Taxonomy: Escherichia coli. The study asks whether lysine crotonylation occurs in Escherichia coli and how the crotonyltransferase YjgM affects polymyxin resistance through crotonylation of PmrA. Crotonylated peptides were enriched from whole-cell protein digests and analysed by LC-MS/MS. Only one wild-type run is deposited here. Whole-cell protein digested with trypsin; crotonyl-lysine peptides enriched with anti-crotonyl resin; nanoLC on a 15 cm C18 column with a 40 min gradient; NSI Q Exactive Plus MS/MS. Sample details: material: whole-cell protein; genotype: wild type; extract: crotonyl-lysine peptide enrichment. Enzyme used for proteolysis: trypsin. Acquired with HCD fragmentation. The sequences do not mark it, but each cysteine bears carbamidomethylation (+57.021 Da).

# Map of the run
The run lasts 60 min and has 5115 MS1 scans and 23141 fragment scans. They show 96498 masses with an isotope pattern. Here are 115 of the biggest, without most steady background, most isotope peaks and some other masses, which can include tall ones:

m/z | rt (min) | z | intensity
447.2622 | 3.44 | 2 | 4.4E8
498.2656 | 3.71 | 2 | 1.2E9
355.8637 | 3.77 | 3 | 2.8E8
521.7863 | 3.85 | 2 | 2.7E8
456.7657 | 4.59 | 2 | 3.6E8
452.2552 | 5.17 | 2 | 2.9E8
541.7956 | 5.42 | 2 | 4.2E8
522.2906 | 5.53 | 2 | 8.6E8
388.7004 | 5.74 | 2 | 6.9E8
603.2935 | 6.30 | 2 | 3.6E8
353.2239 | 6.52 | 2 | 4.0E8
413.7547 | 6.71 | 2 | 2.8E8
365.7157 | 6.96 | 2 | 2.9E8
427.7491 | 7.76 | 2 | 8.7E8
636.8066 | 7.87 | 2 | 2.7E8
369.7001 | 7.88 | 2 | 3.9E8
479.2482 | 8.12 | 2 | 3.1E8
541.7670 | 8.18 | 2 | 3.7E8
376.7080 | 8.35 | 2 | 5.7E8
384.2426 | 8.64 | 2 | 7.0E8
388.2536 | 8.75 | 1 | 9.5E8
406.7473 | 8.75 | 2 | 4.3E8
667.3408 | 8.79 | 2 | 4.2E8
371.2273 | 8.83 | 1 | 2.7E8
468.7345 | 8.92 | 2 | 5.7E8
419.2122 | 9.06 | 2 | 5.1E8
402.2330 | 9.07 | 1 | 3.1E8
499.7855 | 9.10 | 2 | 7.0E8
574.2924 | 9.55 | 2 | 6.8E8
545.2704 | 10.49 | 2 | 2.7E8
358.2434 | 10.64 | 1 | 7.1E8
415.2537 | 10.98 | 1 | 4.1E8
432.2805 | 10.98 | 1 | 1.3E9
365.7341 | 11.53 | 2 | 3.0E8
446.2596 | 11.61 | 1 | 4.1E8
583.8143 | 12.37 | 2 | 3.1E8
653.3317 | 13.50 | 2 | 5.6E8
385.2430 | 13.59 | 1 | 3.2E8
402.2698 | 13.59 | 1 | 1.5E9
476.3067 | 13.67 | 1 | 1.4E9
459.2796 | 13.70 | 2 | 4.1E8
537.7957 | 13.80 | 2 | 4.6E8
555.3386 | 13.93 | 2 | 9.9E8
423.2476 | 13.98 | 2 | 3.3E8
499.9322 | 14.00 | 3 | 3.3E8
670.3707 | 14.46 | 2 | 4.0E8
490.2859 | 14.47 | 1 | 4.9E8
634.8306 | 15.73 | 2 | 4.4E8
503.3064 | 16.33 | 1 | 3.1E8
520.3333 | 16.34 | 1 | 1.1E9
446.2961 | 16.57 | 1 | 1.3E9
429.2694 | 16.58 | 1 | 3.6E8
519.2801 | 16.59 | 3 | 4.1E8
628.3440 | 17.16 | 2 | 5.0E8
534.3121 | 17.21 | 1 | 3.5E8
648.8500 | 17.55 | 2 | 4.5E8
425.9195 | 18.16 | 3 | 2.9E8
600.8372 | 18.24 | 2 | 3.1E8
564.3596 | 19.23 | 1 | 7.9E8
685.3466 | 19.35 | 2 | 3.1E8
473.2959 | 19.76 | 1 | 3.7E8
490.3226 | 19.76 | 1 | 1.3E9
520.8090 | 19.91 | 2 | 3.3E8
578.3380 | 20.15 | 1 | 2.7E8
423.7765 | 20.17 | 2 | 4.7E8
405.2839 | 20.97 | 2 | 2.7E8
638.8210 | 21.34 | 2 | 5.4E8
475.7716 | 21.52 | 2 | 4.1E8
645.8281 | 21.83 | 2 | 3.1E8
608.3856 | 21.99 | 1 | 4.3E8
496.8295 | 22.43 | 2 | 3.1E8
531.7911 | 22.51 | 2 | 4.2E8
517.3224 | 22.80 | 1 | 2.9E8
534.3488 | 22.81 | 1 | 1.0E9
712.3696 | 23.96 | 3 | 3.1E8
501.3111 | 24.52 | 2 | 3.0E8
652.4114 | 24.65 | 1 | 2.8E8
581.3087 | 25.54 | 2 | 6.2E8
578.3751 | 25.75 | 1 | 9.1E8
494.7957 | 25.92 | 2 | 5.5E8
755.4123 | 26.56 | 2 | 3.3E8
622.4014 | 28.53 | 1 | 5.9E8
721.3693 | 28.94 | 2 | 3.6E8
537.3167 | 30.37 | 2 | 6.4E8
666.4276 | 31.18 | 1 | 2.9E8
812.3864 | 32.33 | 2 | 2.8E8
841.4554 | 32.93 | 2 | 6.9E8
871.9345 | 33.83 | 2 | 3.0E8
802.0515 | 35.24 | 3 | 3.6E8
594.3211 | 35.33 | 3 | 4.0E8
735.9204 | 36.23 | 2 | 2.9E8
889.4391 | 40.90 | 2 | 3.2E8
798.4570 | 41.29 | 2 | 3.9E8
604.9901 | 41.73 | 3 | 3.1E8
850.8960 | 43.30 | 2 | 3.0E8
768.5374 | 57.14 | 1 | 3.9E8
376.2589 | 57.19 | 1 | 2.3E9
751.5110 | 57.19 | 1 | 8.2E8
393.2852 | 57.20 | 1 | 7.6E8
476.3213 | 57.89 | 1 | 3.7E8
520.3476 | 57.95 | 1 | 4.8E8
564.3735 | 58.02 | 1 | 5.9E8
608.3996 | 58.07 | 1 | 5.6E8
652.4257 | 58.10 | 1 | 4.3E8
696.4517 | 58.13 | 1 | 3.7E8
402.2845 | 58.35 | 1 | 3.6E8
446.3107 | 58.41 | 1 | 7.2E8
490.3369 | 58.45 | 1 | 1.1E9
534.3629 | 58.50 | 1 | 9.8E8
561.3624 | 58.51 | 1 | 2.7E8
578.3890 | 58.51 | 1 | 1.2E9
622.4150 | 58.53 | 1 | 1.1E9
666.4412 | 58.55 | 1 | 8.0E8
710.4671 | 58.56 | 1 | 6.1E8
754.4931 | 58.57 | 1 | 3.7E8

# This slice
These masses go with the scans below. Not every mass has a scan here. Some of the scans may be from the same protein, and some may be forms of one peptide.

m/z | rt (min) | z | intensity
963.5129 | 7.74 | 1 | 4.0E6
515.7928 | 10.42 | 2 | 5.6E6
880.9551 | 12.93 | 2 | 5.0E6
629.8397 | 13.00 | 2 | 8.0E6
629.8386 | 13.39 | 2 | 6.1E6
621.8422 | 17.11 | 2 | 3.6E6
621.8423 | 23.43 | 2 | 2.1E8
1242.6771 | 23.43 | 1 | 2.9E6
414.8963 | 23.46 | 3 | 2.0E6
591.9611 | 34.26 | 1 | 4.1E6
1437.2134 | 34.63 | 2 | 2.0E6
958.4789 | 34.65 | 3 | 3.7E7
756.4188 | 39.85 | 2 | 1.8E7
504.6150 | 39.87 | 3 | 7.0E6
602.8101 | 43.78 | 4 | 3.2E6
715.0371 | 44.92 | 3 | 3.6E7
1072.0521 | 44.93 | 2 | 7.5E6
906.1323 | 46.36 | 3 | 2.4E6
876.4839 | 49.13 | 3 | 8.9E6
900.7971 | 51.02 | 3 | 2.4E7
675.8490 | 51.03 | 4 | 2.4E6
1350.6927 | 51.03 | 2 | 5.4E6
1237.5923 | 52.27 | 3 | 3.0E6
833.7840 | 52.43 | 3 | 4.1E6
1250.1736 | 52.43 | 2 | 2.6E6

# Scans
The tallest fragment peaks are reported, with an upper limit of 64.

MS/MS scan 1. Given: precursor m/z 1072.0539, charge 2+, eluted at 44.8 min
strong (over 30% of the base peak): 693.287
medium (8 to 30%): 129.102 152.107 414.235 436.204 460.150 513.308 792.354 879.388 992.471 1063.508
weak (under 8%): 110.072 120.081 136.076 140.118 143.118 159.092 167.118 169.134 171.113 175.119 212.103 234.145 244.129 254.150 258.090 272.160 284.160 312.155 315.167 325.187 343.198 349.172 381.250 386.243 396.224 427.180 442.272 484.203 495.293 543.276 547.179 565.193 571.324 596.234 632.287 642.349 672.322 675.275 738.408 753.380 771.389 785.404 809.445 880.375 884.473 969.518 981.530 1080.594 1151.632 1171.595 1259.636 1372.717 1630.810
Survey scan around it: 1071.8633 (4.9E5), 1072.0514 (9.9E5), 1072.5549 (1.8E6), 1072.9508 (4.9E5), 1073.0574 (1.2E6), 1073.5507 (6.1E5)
Assignment: AVTAAVEELK[+68.0262]ALSVPCSDSK
Est. probability: 99%
Next best: none
From: Chaperonin GroEL (groEL, P0A6F7)
Assigned peaks: 129.102: y1-18; 143.118: a2; 171.113: b2; 234.145: y2; 244.129: internal TAA; 254.150: b3-18; 258.090: internal PC; 272.160: b3; 284.160: internal SVP; 325.187: b4-18; 343.198: b4; 349.172: y3; 381.250: internal LK[+68.0262]A; 386.243: a5; 396.224: b5-18; 414.235: b5; 436.204: y4; 460.150: internal PCSD; 495.293: b6-18; 513.308: b6; 547.179: internal PCSDS; 596.234: y5; 642.349: b7; 675.275: y6-18; 693.287: y6; 753.380: b8-18; 771.389: b8; 792.354: y7; 879.388: y8; 884.473: b9; 992.471: y9; 1063.508: y10; 1080.594: b10; 1151.632: b11; 1259.636: y11; 1372.717: y12; 1630.810: y14

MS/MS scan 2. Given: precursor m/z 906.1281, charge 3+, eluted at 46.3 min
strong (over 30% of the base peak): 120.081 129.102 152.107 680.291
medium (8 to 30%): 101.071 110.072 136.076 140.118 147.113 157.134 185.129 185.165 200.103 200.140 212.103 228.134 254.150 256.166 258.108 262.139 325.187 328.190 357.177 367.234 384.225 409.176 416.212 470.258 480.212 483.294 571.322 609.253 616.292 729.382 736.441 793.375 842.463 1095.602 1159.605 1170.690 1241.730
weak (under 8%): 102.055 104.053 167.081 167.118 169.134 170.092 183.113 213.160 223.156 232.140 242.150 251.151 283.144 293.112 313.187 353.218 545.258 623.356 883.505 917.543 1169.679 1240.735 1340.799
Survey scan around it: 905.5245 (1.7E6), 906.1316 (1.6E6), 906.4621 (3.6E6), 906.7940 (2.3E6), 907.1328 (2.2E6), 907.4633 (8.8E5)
Assignment: AIAQVGTISANSDETVGK[+68.0262]LIAEAM[+15.9949]DK
Est. probability: 90%
Next best: none
From: Chaperonin GroEL (groEL, P0A6F7)
Assigned peaks: 101.071: imm Q; 102.055: imm E; 104.053: imm M; 129.102: y1-18; 147.113: y1; 157.134: a2; 167.118: b2-18; 185.129: b2; 256.166: b3; 262.139: y2; 313.187: internal IAQ; 353.218: internal VGK[+68.0262]; 367.234: internal GK[+68.0262]L; 384.225: b4; 409.176: y3; 416.212: y4-64; 480.212: y4; 483.294: b5; 545.258: y5-64; 609.253: y5; 616.292: y6-64; 623.356: b7-18; 680.291: y6; 729.382: y7-64; 736.441: b8-18; 793.375: y7; 842.463: y8-64; 1095.602: y10-64; 1159.605: y10

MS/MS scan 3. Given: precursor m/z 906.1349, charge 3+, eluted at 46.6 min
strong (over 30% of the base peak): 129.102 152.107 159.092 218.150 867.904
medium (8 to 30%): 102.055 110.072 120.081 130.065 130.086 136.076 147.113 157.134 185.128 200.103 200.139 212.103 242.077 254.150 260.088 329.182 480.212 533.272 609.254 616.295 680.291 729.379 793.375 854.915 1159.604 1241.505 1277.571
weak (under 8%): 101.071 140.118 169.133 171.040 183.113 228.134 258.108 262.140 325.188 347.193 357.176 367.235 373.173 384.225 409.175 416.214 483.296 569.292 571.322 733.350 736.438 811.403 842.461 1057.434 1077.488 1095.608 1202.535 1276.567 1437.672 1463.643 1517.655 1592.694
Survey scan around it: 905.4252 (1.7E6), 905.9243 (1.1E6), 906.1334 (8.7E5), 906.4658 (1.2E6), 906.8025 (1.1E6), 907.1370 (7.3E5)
The same precursor as scan 2 and at about the same time. Shared peaks include that scan's y1, y2, y3, y4, y5, y6, y7 and y10.
Assignment: AIAQVGTISANSDETVGK[+68.0262]LIAEAM[+15.9949]DK
Est. probability: 90%
Next best: none
From: Chaperonin GroEL (groEL, P0A6F7)
Assigned peaks: 101.071: imm Q; 102.055: imm E; 129.102: y1-18; 130.086: y1-17; 147.113: y1; 157.134: a2; 185.128: b2; 262.140: y2; 367.235: internal GK[+68.0262]L; 384.225: b4; 409.175: y3; 416.214: y4-64; 480.212: y4; 483.296: b5; 609.254: y5; 616.295: y6-64; 680.291: y6; 729.379: y7-64; 736.438: b8-18; 793.375: y7; 842.461: y8-64; 1095.608: y10-64; 1159.604: y10

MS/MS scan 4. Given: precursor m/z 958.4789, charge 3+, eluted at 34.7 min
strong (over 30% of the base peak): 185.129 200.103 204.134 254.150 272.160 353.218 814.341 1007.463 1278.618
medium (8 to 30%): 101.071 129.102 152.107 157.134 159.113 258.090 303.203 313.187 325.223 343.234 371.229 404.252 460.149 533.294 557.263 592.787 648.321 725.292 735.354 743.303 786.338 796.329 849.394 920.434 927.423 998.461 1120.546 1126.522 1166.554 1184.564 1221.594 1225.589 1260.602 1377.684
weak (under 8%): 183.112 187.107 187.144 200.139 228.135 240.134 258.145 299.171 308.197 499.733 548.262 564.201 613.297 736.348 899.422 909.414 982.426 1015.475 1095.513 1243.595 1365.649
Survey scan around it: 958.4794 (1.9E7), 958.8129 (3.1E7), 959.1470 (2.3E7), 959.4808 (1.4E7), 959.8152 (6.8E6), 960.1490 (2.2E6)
Assignment: ALSVPCSDSK[+68.0262]AIAQVGTISANSDETVGK
Est. probability: 99%
Next best: none
From: Chaperonin GroEL (groEL, P0A6F7)
Assigned peaks: 101.071: imm Q; 129.102: y1-18; 152.107: y3^2; 157.134: a2; 185.129: b2; 187.107: y2-17; 200.103: internal AQ; 200.139: internal QV-28; 204.134: y2; 228.135: internal QV; 254.150: b3-18; 258.090: internal PC; 258.145: y5-18^2; 272.160: b3; 299.171: internal AQV; 303.203: y3; 313.187: internal IAQ; 343.234: a4; 353.218: b4-18; 371.229: b4; 404.252: y4; 460.149: internal PCSD; 533.294: y5; 548.262: b10-18^2; 557.263: b10^2; 592.787: b11^2; 648.321: y6; 735.354: y7; 743.303: internal PCSDSK[+68.0262]; 849.394: y8; 920.434: y9; 1007.463: y10; 1095.513: b10-18; 1120.546: y11; 1166.554: b11-18; 1184.564: b11; 1221.594: y12; 1243.595: y24-17^2; 1260.602: y13-18; 1278.618: y13; 1377.684: y14

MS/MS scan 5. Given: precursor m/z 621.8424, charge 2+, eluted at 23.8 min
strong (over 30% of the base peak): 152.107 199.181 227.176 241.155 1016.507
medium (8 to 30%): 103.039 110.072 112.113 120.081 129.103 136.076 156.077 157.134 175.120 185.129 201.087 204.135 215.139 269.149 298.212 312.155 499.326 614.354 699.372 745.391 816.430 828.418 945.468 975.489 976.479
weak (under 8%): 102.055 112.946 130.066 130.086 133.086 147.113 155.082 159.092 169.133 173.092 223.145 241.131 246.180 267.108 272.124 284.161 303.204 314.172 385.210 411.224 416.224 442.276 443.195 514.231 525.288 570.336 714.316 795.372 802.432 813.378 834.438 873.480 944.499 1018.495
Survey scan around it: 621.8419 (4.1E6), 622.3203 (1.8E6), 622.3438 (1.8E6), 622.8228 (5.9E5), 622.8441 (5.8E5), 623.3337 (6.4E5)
Assignment: LIAEAMDK[+68.0262]VGK
Est. probability: 99%
Next best: none
From: Chaperonin GroEL (groEL, P0A6F7)
Assigned peaks: 102.055: imm E; 129.103: y1-18; 130.086: y1-17; 147.113: y1; 199.181: a2; 204.135: y2; 227.176: b2; 272.124: internal AEA; 298.212: b3; 303.204: y3; 314.172: internal IAE; 385.210: internal IAEA; 411.224: internal DK[+68.0262]V; 443.195: internal MDK[+68.0262]; 499.326: y4; 514.231: internal AMDK[+68.0262]; 614.354: y5; 745.391: y6; 816.430: y7; 945.468: y8; 1016.507: y9

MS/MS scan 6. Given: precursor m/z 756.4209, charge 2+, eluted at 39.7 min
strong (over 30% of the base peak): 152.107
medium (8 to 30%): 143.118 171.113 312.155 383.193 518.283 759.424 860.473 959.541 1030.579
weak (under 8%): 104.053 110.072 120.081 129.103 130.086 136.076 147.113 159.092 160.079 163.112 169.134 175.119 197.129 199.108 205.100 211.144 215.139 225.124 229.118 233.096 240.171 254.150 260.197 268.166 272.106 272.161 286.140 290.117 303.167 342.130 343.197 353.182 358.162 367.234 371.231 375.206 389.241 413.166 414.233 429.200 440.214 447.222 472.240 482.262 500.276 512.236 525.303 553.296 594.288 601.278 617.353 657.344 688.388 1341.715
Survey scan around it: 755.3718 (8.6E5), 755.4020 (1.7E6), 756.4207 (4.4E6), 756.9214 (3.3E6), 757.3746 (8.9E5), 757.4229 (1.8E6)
Assignment: GIDK[+68.0262]AVTAAVEELK
Est. probability: 99%
Next best: none
From: Chaperonin GroEL (groEL, P0A6F7)
Assigned peaks: 129.103: y1-18; 130.086: y1-17; 143.118: a2; 147.113: y1; 171.113: b2; 254.150: internal AVT-18; 260.197: y2; 272.161: internal AVT; 286.140: b3; 343.197: internal AVTA; 358.162: internal VEE; 367.234: internal K[+68.0262]AV; 371.231: y3-18; 383.193: internal DK[+68.0262]A; 389.241: y3; 429.200: internal AVEE; 482.262: b4; 500.276: y4-18; 518.283: y4; 525.303: a5; 553.296: b5; 617.353: y5; 688.388: y6; 759.424: y7; 860.473: y8; 959.541: y9; 1030.579: y10; 1341.715: y12

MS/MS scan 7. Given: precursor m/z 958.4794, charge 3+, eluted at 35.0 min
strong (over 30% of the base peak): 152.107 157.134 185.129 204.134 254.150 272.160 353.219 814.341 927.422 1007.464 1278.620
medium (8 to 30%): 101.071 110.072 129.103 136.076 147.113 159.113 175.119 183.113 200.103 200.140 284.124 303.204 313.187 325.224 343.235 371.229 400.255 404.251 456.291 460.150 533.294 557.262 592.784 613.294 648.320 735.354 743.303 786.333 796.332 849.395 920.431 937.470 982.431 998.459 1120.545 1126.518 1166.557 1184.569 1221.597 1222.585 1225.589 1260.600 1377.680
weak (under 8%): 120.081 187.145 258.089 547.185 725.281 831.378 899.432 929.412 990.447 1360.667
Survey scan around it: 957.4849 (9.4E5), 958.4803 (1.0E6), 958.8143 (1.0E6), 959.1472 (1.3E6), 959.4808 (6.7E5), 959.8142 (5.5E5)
Same precursor as scan 4 and at about the same time. The peaks in common include scan 4's y7, y8, y9, y10, y11, y12, y13 and y14.
Assignment: ALSVPCSDSK[+68.0262]AIAQVGTISANSDETVGK
Est. probability: 99%
Next best: none
From: Chaperonin GroEL (groEL, P0A6F7)
Assigned peaks: 101.071: imm Q; 129.103: y1-18; 147.113: y1; 152.107: y3^2; 157.134: a2; 185.129: b2; 200.103: internal AQ; 204.134: y2; 254.150: b3-18; 258.089: internal PC; 272.160: b3; 303.204: y3; 313.187: internal IAQ; 343.235: a4; 353.219: b4-18; 371.229: b4; 404.251: y4; 460.150: internal PCSD; 533.294: y5; 547.185: internal PCSDS; 557.262: b10^2; 592.784: b11^2; 648.320: y6; 735.354: y7; 743.303: internal PCSDSK[+68.0262]; 831.378: y8-18; 849.395: y8; 920.431: y9; 990.447: y10-17; 1007.464: y10; 1120.545: y11; 1166.557: b11-18; 1184.569: b11; 1221.597: y12; 1260.600: y13-18; 1278.620: y13; 1360.667: y14-17; 1377.680: y14

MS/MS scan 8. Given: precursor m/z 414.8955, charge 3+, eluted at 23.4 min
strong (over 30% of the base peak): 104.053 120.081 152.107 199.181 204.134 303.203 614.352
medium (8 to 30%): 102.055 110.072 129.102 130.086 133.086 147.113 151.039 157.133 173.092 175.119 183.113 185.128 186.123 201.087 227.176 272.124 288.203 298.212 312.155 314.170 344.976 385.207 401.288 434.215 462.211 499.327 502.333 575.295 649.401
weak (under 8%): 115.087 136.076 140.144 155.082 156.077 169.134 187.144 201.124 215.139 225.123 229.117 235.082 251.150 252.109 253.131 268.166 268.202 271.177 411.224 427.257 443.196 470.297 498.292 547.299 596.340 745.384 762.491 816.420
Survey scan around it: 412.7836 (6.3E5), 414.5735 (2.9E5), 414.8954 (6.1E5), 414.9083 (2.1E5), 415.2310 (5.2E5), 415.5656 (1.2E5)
The same neutral mass as scan 5, in a different charge state and at about the same time. Recurring here: that scan's b2, b3, y1, y2, y3, y4, y5 and y6.
Assignment: LIAEAMDK[+68.0262]VGK
Est. probability: 99%
Next best: none
From: Chaperonin GroEL (groEL, P0A6F7)
Assigned peaks: 102.055: imm E; 104.053: imm M; 129.102: y1-18; 130.086: y1-17; 147.113: y1; 152.107: y3^2; 186.123: y2-18; 199.181: a2; 204.134: y2; 227.176: b2; 272.124: internal AEA; 298.212: b3; 303.203: y3; 314.170: internal IAE; 385.207: internal IAEA; 411.224: internal DK[+68.0262]V; 427.257: b4; 443.196: internal MDK[+68.0262]; 470.297: a5; 498.292: b5; 499.327: y4; 596.340: y5-18; 614.352: y5; 745.384: y6

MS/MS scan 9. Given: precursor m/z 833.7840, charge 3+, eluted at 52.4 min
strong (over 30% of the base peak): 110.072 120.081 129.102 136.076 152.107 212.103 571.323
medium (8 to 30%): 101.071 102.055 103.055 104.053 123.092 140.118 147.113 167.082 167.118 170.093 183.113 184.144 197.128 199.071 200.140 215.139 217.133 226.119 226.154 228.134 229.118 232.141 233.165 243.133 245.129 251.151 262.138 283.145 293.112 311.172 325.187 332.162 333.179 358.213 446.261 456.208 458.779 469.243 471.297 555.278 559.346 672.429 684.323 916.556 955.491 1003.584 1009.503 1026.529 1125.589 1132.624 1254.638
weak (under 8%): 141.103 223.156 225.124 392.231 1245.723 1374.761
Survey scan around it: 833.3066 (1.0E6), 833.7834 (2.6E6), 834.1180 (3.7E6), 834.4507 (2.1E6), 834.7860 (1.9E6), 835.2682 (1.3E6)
Assignment: FINK[+68.0262]PETGAVELESPFILLADK
Est. probability: 90%
Next best: none
From: Chaperonin GroEL (groEL, P0A6F7)
Assigned peaks: 102.055: imm E; 120.081: imm F; 129.102: y1-18; 147.113: y1; 228.134: internal GAV; 233.165: a2; 262.138: y2; 332.162: internal SPF; 333.179: y3; 358.213: internal PFI; 446.261: y4; 456.208: internal PETGA; 458.779: y8^2; 469.243: b8-18^2; 471.297: internal PFIL; 555.278: internal PETGAV; 559.346: y5; 571.323: b4; 672.429: y6; 916.556: y8; 955.491: b8; 1003.584: y9; 1009.503: b9-17; 1026.529: b9; 1125.589: b10; 1132.624: y10; 1245.723: y11; 1254.638: b11; 1374.761: y12

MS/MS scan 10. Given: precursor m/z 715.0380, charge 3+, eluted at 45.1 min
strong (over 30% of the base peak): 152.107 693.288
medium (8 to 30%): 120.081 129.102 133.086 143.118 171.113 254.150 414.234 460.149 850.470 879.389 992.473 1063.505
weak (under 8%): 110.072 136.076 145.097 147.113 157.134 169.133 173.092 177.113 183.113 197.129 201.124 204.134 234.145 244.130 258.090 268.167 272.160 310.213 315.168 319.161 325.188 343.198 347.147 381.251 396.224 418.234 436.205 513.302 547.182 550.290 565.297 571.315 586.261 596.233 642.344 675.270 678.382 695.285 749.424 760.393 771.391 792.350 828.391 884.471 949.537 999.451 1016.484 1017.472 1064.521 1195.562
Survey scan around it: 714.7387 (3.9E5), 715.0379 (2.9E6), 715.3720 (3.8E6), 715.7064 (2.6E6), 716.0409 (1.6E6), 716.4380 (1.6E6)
Same neutral mass as scan 1, at another charge and at about the same time. The peaks in common include scan 1's y2, y4, y5, y6, y7, y8, y9 and y10.
Assignment: AVTAAVEELK[+68.0262]ALSVPCSDSK
Est. probability: 99%
Next best: none
From: Chaperonin GroEL (groEL, P0A6F7)
Assigned peaks: 129.102: y1-18; 143.118: a2; 145.097: internal TA-28; 147.113: y1; 169.133: internal VP-28; 171.113: b2; 173.092: internal TA; 183.113: internal VT-18; 197.129: internal VP; 201.124: internal VT; 234.145: y2; 244.130: internal TAA; 254.150: b3-18; 258.090: internal PC; 268.167: internal K[+68.0262]A; 272.160: b3; 310.213: internal LK[+68.0262]; 325.188: b4-18; 343.198: b4; 347.147: y6^2; 381.251: internal LK[+68.0262]A; 396.224: b5-18; 414.234: b5; 436.205: y4; 460.149: internal PCSD; 513.302: b6; 547.182: internal PCSDS; 596.233: y5; 642.344: b7; 675.270: y6-18; 693.288: y6; 771.391: b8; 792.350: y7; 879.389: y8; 884.471: b9; 992.473: y9; 1063.505: y10

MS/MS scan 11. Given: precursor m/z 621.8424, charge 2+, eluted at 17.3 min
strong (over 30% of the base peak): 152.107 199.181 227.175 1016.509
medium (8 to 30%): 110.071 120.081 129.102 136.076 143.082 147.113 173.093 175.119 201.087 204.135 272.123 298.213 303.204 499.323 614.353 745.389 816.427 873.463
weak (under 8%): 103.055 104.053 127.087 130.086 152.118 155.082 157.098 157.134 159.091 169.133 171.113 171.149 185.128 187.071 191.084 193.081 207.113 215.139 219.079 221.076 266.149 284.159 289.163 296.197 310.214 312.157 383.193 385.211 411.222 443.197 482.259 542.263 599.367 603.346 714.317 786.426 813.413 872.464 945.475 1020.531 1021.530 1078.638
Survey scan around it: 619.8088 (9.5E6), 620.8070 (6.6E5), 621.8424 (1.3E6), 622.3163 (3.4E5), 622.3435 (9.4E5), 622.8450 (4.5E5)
Same precursor as scan 5, but 7 min earlier. Recurring here: that scan's y2, y3, y4, y5, y6, y7, y8 and y9.
Assignment: LIAEAMDK[+68.0262]VGK
Est. probability: 99%
Next best: none
From: Chaperonin GroEL (groEL, P0A6F7)
Assigned peaks: 104.053: imm M; 129.102: y1-18; 130.086: y1-17; 147.113: y1; 157.098: internal VG; 157.134: internal IA-28; 173.093: internal AE-28; 185.128: internal IA; 199.181: a2; 201.087: internal AE; 204.135: y2; 227.175: b2; 272.123: internal AEA; 284.159: internal DK[+68.0262]-28; 296.197: internal K[+68.0262]V; 298.213: b3; 303.204: y3; 312.157: internal DK[+68.0262]; 385.211: internal IAEA; 411.222: internal DK[+68.0262]V; 443.197: internal MDK[+68.0262]; 499.323: y4; 542.263: internal MDK[+68.0262]V; 614.353: y5; 745.389: y6; 816.427: y7; 945.475: y8; 1016.509: y9; 1021.530: b9-18

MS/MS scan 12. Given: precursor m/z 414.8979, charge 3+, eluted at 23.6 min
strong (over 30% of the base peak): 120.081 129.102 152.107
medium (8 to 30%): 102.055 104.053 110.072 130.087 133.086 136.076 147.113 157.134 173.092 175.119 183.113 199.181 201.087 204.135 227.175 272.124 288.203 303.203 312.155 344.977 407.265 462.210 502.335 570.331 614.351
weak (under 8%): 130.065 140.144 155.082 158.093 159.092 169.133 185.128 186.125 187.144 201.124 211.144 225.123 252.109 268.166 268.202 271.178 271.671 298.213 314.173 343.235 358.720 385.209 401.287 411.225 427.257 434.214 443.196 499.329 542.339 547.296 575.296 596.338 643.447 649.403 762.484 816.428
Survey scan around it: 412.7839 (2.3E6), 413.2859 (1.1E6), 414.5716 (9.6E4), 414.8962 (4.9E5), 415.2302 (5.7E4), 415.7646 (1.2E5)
The same neutral mass as scan 5, in a different charge state and at about the same time. Recurring here: that scan's b2, b3, y1, y2, y3, y4, y5 and y7.
Assignment: LIAEAMDK[+68.0262]VGK
Est. probability: 99%
Next best: none
From: Chaperonin GroEL (groEL, P0A6F7)
Assigned peaks: 102.055: imm E; 104.053: imm M; 129.102: y1-18; 130.087: y1-17; 147.113: y1; 152.107: y3^2; 186.125: y2-18; 199.181: a2; 204.135: y2; 227.175: b2; 272.124: internal AEA; 298.213: b3; 303.203: y3; 314.173: internal IAE; 385.209: internal IAEA; 411.225: internal DK[+68.0262]V; 427.257: b4; 443.196: internal MDK[+68.0262]; 499.329: y4; 596.338: y5-18; 614.351: y5; 816.428: y7

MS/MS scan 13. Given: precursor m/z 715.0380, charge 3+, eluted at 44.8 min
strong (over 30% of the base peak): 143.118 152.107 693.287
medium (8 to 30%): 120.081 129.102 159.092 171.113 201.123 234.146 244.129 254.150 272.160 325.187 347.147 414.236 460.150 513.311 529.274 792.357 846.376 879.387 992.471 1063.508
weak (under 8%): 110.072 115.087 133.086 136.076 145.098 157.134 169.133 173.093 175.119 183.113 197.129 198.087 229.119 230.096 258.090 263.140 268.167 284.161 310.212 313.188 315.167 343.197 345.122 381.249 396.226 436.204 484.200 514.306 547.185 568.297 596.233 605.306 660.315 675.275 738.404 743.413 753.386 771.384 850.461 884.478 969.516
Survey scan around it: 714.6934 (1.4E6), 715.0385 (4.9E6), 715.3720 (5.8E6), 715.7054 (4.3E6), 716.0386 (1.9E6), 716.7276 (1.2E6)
The same precursor as scan 10 and at about the same time. Recurring here: scan 10's y4, y5, y6, y6^2, y7, y8, y9 and y10.
Assignment: AVTAAVEELK[+68.0262]ALSVPCSDSK
Est. probability: 99%
Next best: none
From: Chaperonin GroEL (groEL, P0A6F7)
Assigned peaks: 129.102: y1-18; 143.118: a2; 145.098: internal TA-28; 169.133: internal VP-28; 171.113: b2; 173.093: internal TA; 183.113: internal VT-18; 197.129: internal VP; 201.123: internal VT; 229.119: internal VE; 230.096: internal PC-28; 234.146: y2; 244.129: internal TAA; 254.150: b3-18; 258.090: internal PC; 268.167: internal K[+68.0262]A; 272.160: b3; 284.161: internal SVP; 310.212: internal LK[+68.0262]; 325.187: b4-18; 343.197: b4; 345.122: internal PCS; 347.147: y6^2; 381.249: internal LK[+68.0262]A; 396.226: b5-18; 414.236: b5; 436.204: y4; 460.150: internal PCSD; 547.185: internal PCSDS; 568.297: internal EELK[+68.0262]; 596.233: y5; 675.275: y6-18; 693.287: y6; 771.384: b8; 792.357: y7; 879.387: y8; 884.478: b9; 992.471: y9; 1063.508: y10

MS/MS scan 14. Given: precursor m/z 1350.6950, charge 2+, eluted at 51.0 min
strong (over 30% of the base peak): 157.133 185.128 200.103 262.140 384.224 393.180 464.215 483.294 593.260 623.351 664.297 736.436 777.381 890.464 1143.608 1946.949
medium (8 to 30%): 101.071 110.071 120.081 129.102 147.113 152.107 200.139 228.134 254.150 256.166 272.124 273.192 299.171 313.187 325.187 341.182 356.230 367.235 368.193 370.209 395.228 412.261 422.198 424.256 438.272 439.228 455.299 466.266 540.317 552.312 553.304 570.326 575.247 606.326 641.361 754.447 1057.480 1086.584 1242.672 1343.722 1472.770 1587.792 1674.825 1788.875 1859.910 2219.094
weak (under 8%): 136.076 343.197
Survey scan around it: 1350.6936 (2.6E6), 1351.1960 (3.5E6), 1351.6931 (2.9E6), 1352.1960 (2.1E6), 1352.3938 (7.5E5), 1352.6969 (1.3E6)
Against scan 2, this peptide measures about 15.99 Da lighter. Recurring here: that scan's b2, b3, b4, b5, y1 and y2. Shifted by that mass: scan 2's y3 to 393.180, y4 to 464.215, y5 to 593.260, y6 to 664.297, y7 to 777.381.
Assignment: AIAQVGTISANSDETVGK[+68.0262]LIAEAMDK
Est. probability: 99%
Next best: none
From: Chaperonin GroEL (groEL, P0A6F7)
Assigned peaks: 101.071: imm Q; 129.102: y1-18; 147.113: y1; 157.133: a2; 185.128: b2; 200.103: internal AQ; 200.139: internal QV-28; 228.134: internal QV; 254.150: internal GK[+68.0262]; 256.166: b3; 262.140: y2; 272.124: internal AEA; 299.171: internal AQV; 313.187: internal IAQ; 356.230: a4; 367.235: internal GK[+68.0262]L; 384.224: b4; 393.180: y3; 455.299: a5; 464.215: y4; 466.266: b5-17; 483.294: b5; 540.317: b6; 575.247: y5-18; 593.260: y5; 623.351: b7-18; 641.361: b7; 664.297: y6; 736.436: b8-18; 754.447: b8; 777.381: y7; 890.464: y8; 1086.584: y9; 1143.608: y10; 1242.672: y11; 1343.722: y12; 1472.770: y13; 1587.792: y14; 1674.825: y15; 1788.875: y16; 1859.910: y17; 1946.949: y18

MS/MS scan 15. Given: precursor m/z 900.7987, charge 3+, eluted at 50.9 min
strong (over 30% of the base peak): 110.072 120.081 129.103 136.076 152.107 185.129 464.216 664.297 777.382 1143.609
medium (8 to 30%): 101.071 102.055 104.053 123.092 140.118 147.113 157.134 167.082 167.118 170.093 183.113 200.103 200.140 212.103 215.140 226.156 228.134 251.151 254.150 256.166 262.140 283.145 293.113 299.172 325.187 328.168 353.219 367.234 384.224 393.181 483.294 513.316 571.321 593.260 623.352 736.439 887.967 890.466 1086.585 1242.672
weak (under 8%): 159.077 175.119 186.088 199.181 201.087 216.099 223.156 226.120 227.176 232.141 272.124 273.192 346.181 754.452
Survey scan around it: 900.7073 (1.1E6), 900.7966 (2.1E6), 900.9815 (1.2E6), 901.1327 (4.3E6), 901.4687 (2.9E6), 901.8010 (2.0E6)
Same neutral mass as scan 14, at another charge and at about the same time. Recurring here: scan 14's y4, y5, y6, y7, y8, y9, y10 and y11.
Assignment: AIAQVGTISANSDETVGK[+68.0262]LIAEAMDK
Est. probability: 99%
Next best: none
From: Chaperonin GroEL (groEL, P0A6F7)
Assigned peaks: 101.071: imm Q; 102.055: imm E; 104.053: imm M; 129.103: y1-18; 147.113: y1; 157.134: a2; 167.118: b2-18; 185.129: b2; 256.166: b3; 262.140: y2; 272.124: internal AEA; 299.172: internal AQV; 353.219: internal VGK[+68.0262]; 367.234: internal GK[+68.0262]L; 384.224: b4; 393.181: y3; 464.216: y4; 483.294: b5; 593.260: y5; 623.352: b7-18; 664.297: y6; 736.439: b8-18; 754.452: b8; 777.382: y7; 890.466: y8; 1086.585: y9; 1143.609: y10; 1242.672: y11

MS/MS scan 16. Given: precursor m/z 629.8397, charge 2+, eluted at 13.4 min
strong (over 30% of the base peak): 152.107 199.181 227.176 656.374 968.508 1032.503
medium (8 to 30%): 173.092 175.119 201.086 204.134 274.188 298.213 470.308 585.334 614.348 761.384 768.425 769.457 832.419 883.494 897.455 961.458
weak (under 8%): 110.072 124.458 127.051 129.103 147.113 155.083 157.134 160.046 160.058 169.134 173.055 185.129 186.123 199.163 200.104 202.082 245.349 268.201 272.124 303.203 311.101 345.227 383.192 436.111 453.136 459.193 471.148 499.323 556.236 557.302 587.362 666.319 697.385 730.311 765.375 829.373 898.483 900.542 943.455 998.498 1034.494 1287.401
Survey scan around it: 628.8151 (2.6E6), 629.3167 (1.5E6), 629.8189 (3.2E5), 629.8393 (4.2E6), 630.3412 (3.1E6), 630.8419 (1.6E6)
Against scan 12, the neutral mass is about 15.99 Da heavier. Recurring here: that scan's b2, b3, y1, y2, y3, y4 and y5. Shifted by that mass: scan 12's y7 to 832.419.
Assignment: LIAEAM[+15.9949]DK[+68.0262]VGK
Est. probability: 99%
Next best: none
From: Chaperonin GroEL (groEL, P0A6F7)
Assigned peaks: 129.103: y1-18; 147.113: y1; 157.134: internal IA-28; 173.092: internal AE-28; 185.129: internal IA; 186.123: y2-18; 199.181: a2; 201.086: internal AE; 204.134: y2; 227.176: b2; 272.124: internal AEA; 298.213: b3; 303.203: y3; 459.193: internal M[+15.9949]DK[+68.0262]; 499.323: y4; 614.348: y5; 697.385: y6-64; 761.384: y6; 768.425: y7-64; 832.419: y7; 943.455: y8-18; 961.458: y8; 968.508: y9-64; 1032.503: y9

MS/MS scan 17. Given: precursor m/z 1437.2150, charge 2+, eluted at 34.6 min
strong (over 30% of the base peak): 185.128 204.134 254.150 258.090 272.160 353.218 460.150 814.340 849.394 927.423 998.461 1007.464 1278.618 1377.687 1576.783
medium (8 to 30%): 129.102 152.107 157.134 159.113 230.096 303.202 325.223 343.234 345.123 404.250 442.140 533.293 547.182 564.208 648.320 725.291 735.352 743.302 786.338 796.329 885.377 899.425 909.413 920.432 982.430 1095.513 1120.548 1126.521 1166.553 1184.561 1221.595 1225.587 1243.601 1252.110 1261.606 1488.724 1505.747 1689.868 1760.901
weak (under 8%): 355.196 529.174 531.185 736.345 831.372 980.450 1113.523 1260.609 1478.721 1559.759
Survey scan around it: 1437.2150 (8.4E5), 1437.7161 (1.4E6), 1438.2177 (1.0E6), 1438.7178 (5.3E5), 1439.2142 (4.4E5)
Same neutral mass as scan 4, at another charge and at about the same time. The peaks in common include scan 4's y7, y8, y9, y10, y11, y12, y13 and y14.
Assignment: ALSVPCSDSK[+68.0262]AIAQVGTISANSDETVGK
Est. probability: 99%
Next best: none
From: Chaperonin GroEL (groEL, P0A6F7)
Assigned peaks: 129.102: y1-18; 157.134: a2; 185.128: b2; 204.134: y2; 230.096: internal PC-28; 254.150: b3-18; 258.090: internal PC; 272.160: b3; 303.202: y3; 345.123: internal PCS; 353.218: b4-18; 355.196: internal SK[+68.0262]A; 404.250: y4; 460.150: internal PCSD; 533.293: y5; 547.182: internal PCSDS; 648.320: y6; 735.352: y7; 743.302: internal PCSDSK[+68.0262]; 849.394: y8; 920.432: y9; 1007.464: y10; 1095.513: b10-18; 1113.523: b10; 1120.548: y11; 1166.553: b11-18; 1184.561: b11; 1221.595: y12; 1252.110: y24^2; 1260.609: y13-18; 1261.606: y13-18 isotope; 1278.618: y13; 1377.687: y14; 1478.721: b14-18; 1488.724: y15-17; 1505.747: y15; 1559.759: y16-17; 1576.783: y16; 1689.868: y17; 1760.901: y18

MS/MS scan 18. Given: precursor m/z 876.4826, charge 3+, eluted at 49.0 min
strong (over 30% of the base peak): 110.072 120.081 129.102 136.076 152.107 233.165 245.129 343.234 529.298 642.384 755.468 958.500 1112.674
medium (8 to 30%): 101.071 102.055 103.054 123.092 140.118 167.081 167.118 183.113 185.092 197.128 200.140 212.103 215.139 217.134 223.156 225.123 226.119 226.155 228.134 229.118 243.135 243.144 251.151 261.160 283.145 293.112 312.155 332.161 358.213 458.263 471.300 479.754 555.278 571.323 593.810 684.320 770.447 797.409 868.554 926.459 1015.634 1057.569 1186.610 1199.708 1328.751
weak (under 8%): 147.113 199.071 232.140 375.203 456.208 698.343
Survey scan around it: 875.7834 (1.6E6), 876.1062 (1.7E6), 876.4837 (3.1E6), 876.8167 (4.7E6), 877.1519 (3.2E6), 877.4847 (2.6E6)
Assignment: FINKPETGAVELESPFILLADK[+68.0262]K
Est. probability: 90%
Next best: none
From: Chaperonin GroEL (groEL, P0A6F7)
Assigned peaks: 102.055: imm E; 120.081: imm F; 129.102: y1-18; 147.113: y1; 167.081: internal SP-18; 185.092: internal SP; 200.140: internal IN-28; 215.139: internal EL-28; 217.134: internal PF-28; 225.123: internal EL-18; 226.155: internal KP; 228.134: internal IN; 229.118: internal VE; 233.165: a2; 243.135: internal EL; 243.144: internal NK; 245.129: internal PF; 261.160: b2; 312.155: internal DK[+68.0262]; 332.161: internal SPF; 343.234: y2; 358.213: internal PFI; 375.203: b3; 456.208: internal PETGA; 458.263: y3; 471.300: internal PFIL; 479.754: b9^2; 529.298: y4; 555.278: internal PETGAV; 593.810: b11^2; 642.384: y5; 755.468: y6; 868.554: y7; 958.500: b9; 1057.569: b10; 1112.674: y9; 1186.610: b11; 1199.708: y10; 1328.751: y11

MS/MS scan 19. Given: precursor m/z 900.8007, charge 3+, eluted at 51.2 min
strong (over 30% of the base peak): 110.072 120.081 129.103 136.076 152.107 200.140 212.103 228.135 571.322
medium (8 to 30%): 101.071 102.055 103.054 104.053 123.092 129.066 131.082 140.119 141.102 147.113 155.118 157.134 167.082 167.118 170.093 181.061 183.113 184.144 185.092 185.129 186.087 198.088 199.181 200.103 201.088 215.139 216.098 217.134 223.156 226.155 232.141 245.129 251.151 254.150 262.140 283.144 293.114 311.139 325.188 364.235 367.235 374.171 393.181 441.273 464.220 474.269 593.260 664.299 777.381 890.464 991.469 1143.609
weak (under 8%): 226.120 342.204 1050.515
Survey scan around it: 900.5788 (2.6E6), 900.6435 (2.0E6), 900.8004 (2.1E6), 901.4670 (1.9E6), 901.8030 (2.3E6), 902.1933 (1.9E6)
Same neutral mass as scan 14, in a different charge state and at about the same time. Shared peaks include that scan's y2, y3, y4, y5, y6, y7, y8 and y10.
Assignment: AIAQVGTISANSDETVGK[+68.0262]LIAEAMDK
Est. probability: 90%
Next best: none
From: Chaperonin GroEL (groEL, P0A6F7)
Assigned peaks: 101.071: imm Q; 102.055: imm E; 104.053: imm M; 129.103: y1-18; 147.113: y1; 157.134: a2; 167.118: b2-18; 185.129: b2; 262.140: y2; 393.181: y3; 464.220: y4; 593.260: y5; 664.299: y6; 777.381: y7; 890.464: y8; 1143.609: y10

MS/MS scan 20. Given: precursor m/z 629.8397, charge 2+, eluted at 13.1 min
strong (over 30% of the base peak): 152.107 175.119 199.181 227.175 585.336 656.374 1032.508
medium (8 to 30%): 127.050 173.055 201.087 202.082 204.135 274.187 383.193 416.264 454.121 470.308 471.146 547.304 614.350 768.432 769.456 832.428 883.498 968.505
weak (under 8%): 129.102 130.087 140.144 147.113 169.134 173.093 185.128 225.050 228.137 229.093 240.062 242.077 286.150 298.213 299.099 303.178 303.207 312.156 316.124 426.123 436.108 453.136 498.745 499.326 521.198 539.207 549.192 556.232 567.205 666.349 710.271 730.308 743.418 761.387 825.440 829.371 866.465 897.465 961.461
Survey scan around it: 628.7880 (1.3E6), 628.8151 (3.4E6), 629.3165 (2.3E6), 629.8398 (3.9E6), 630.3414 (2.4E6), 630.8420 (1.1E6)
The same precursor as scan 16 and at about the same time. Recurring here: that scan's y2, y3, y4, y5, y6, y7, y8 and y9.
Assignment: LIAEAM[+15.9949]DK[+68.0262]VGK
Est. probability: 99%
Next best: none
From: Chaperonin GroEL (groEL, P0A6F7)
Assigned peaks: 129.102: y1-18; 130.087: y1-17; 147.113: y1; 199.181: a2; 204.135: y2; 227.175: b2; 298.213: b3; 303.207: y3; 499.326: y4; 614.350: y5; 761.387: y6; 832.428: y7; 897.465: y8-64; 961.461: y8; 968.505: y9-64; 1032.508: y9

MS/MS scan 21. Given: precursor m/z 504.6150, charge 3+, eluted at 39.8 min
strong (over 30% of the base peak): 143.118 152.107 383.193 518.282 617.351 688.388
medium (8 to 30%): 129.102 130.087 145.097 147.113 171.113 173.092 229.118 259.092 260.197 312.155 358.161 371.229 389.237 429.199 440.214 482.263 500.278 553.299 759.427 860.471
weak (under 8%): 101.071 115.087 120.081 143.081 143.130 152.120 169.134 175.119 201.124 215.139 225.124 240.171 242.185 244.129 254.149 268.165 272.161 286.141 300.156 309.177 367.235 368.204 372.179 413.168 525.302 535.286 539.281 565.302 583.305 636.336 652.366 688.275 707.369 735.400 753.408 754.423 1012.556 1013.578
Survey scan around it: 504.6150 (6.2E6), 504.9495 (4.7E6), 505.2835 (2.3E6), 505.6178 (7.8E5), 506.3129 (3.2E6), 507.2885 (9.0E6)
Same neutral mass as scan 6, in a different charge state and at about the same time. Recurring here: that scan's y1, y2, y3, y4, y5, y6, y7 and y8.
Assignment: GIDK[+68.0262]AVTAAVEELK
Est. probability: 99%
Next best: none
From: Chaperonin GroEL (groEL, P0A6F7)
Assigned peaks: 115.087: internal AA-28; 129.102: y1-18; 130.087: y1-17; 143.081: internal AA; 143.118: a2; 145.097: internal TA-28; 147.113: y1; 171.113: b2; 173.092: internal TA; 201.124: internal VT; 229.118: internal ID; 240.171: internal K[+68.0262]A-28; 242.185: y2-18; 244.129: internal TAA; 254.149: internal AVT-18; 259.092: internal EE; 260.197: y2; 268.165: internal K[+68.0262]A; 272.161: internal AVT; 286.141: b3; 300.156: internal AVE; 309.177: y5^2; 312.155: internal DK[+68.0262]; 358.161: internal VEE; 367.235: internal K[+68.0262]AV; 368.204: b7-18^2; 371.229: y3-18; 372.179: internal EEL; 383.193: internal DK[+68.0262]A; 389.237: y3; 429.199: internal AVEE; 482.263: b4; 518.282: y4; 525.302: a5; 535.286: b5-18; 553.299: b5; 617.351: y5; 652.366: b6; 688.388: y6; 735.400: b7-18; 753.408: b7; 759.427: y7; 860.471: y8

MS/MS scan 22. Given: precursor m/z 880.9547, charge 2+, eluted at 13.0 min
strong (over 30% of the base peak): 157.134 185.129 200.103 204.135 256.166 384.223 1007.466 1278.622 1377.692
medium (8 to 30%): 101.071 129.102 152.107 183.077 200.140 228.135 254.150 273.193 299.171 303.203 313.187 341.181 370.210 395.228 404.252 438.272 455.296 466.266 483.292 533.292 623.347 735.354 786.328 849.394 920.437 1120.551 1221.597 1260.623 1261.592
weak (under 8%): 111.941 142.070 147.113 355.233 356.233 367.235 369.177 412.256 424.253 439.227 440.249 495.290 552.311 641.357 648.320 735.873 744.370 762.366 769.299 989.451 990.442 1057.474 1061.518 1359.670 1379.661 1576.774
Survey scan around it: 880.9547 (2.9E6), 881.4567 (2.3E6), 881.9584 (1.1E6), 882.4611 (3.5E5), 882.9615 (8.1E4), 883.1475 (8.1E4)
Against scan 15, this peptide measures about 939.48 Da lighter. The peaks in common include that scan's b2, b3, b4, b5 and y1. Moved by the same mass: that scan's y10 to 204.135 (y2 here).
Assignment: AIAQVGTISANSDETVGK
Est. probability: 99%
Next best: none
From: Chaperonin GroEL (groEL, P0A6F7)
Assigned peaks: 101.071: imm Q; 129.102: y1-18; 147.113: y1; 157.134: a2; 185.129: b2; 200.103: internal AQ; 200.140: internal QV-28; 204.135: y2; 228.135: internal QV; 256.166: b3; 299.171: internal AQV; 303.203: y3; 313.187: internal IAQ; 384.223: b4; 404.252: y4; 412.256: internal IAQV; 455.296: a5; 466.266: b5-17; 483.292: b5; 533.292: y5; 623.347: b7-18; 641.357: b7; 648.320: y6; 735.354: y7; 744.370: y15-18^2; 849.394: y8; 920.437: y9; 989.451: y10-18; 990.442: y10-17; 1007.466: y10; 1120.551: y11; 1221.597: y12; 1261.592: y13-17; 1278.622: y13; 1359.670: y14-18; 1377.692: y14; 1576.774: y16

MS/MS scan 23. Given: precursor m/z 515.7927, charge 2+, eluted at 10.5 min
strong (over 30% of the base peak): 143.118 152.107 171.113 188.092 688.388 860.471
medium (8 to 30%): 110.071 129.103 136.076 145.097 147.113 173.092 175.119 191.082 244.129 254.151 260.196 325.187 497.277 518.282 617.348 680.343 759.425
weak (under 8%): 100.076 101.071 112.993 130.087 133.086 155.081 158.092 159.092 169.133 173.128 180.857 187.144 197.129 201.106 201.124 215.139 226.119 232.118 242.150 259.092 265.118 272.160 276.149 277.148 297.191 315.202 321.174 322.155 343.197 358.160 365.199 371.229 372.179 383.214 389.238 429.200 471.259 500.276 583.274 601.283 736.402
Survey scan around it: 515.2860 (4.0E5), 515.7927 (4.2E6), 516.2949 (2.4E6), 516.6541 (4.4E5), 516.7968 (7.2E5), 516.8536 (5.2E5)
Relative to scan 21, the neutral mass is about 481.25 Da lighter. The peaks in common include scan 21's y1, y2, y3, y4, y5, y6, y7 and y8. Moved by the same mass: that scan's b6 to 171.113 (b2 here), b7 to 272.160 (b3 here).
Assignment: AVTAAVEELK
Est. probability: 99%
Next best: none
From: Chaperonin GroEL (groEL, P0A6F7)
Assigned peaks: 129.103: y1-18; 130.087: y1-17; 143.118: a2; 145.097: internal TA-28; 147.113: y1; 155.081: internal TA-18; 171.113: b2; 173.092: internal TA; 173.128: internal VT-28; 201.124: internal VT; 226.119: internal TAA-18; 242.150: internal AAV; 244.129: internal TAA; 254.151: b3-18; 259.092: internal EE; 260.196: y2; 272.160: b3; 315.202: a4; 325.187: b4-18; 343.197: b4; 358.160: internal VEE; 371.229: y3-18; 372.179: internal EEL; 389.238: y3; 429.200: internal AVEE; 500.276: y4-18; 518.282: y4; 617.348: y5; 688.388: y6; 759.425: y7; 860.471: y8

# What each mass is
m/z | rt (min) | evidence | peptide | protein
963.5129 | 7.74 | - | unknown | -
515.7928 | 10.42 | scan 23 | AVTAAVEELK | groEL
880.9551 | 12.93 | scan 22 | AIAQVGTISANSDETVGK | groEL
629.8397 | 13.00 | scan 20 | LIAEAM[+15.9949]DK[+68.0262]VGK | groEL
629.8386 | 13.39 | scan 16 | LIAEAM[+15.9949]DK[+68.0262]VGK | groEL
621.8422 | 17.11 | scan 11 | LIAEAMDK[+68.0262]VGK | groEL
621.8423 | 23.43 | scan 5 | LIAEAMDK[+68.0262]VGK | groEL
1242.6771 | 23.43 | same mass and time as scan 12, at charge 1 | LIAEAMDK[+68.0262]VGK | groEL
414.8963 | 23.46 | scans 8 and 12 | LIAEAMDK[+68.0262]VGK | groEL
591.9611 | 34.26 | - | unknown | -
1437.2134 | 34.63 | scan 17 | ALSVPCSDSK[+68.0262]AIAQVGTISANSDETVGK | groEL
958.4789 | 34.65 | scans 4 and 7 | ALSVPCSDSK[+68.0262]AIAQVGTISANSDETVGK | groEL
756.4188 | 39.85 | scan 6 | GIDK[+68.0262]AVTAAVEELK | groEL
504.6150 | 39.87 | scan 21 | GIDK[+68.0262]AVTAAVEELK | groEL
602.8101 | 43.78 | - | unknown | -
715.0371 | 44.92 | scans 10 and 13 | AVTAAVEELK[+68.0262]ALSVPCSDSK | groEL
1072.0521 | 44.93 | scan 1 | AVTAAVEELK[+68.0262]ALSVPCSDSK | groEL
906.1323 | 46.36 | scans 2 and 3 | AIAQVGTISANSDETVGK[+68.0262]LIAEAM[+15.9949]DK | groEL
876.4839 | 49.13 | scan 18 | FINKPETGAVELESPFILLADK[+68.0262]K | groEL
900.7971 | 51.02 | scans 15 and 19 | AIAQVGTISANSDETVGK[+68.0262]LIAEAMDK | groEL
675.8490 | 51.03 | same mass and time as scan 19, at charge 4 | AIAQVGTISANSDETVGK[+68.0262]LIAEAMDK | groEL
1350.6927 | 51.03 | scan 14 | AIAQVGTISANSDETVGK[+68.0262]LIAEAMDK | groEL
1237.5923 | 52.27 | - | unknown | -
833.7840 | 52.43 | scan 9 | FINK[+68.0262]PETGAVELESPFILLADK | groEL
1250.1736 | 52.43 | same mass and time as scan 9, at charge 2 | FINK[+68.0262]PETGAVELESPFILLADK | groEL

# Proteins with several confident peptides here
- Scans 1, 2, 3, 4, 5, 6, 7, 8, 9, 10, 11, 12, 13, 14, 15, 16, 17, 18, 19, 20, 21, 22 and 23: 9 peptides of Chaperonin GroEL (groEL, P0A6F7). These scans cover residues 119-171 and 204-226 of its 548 residues.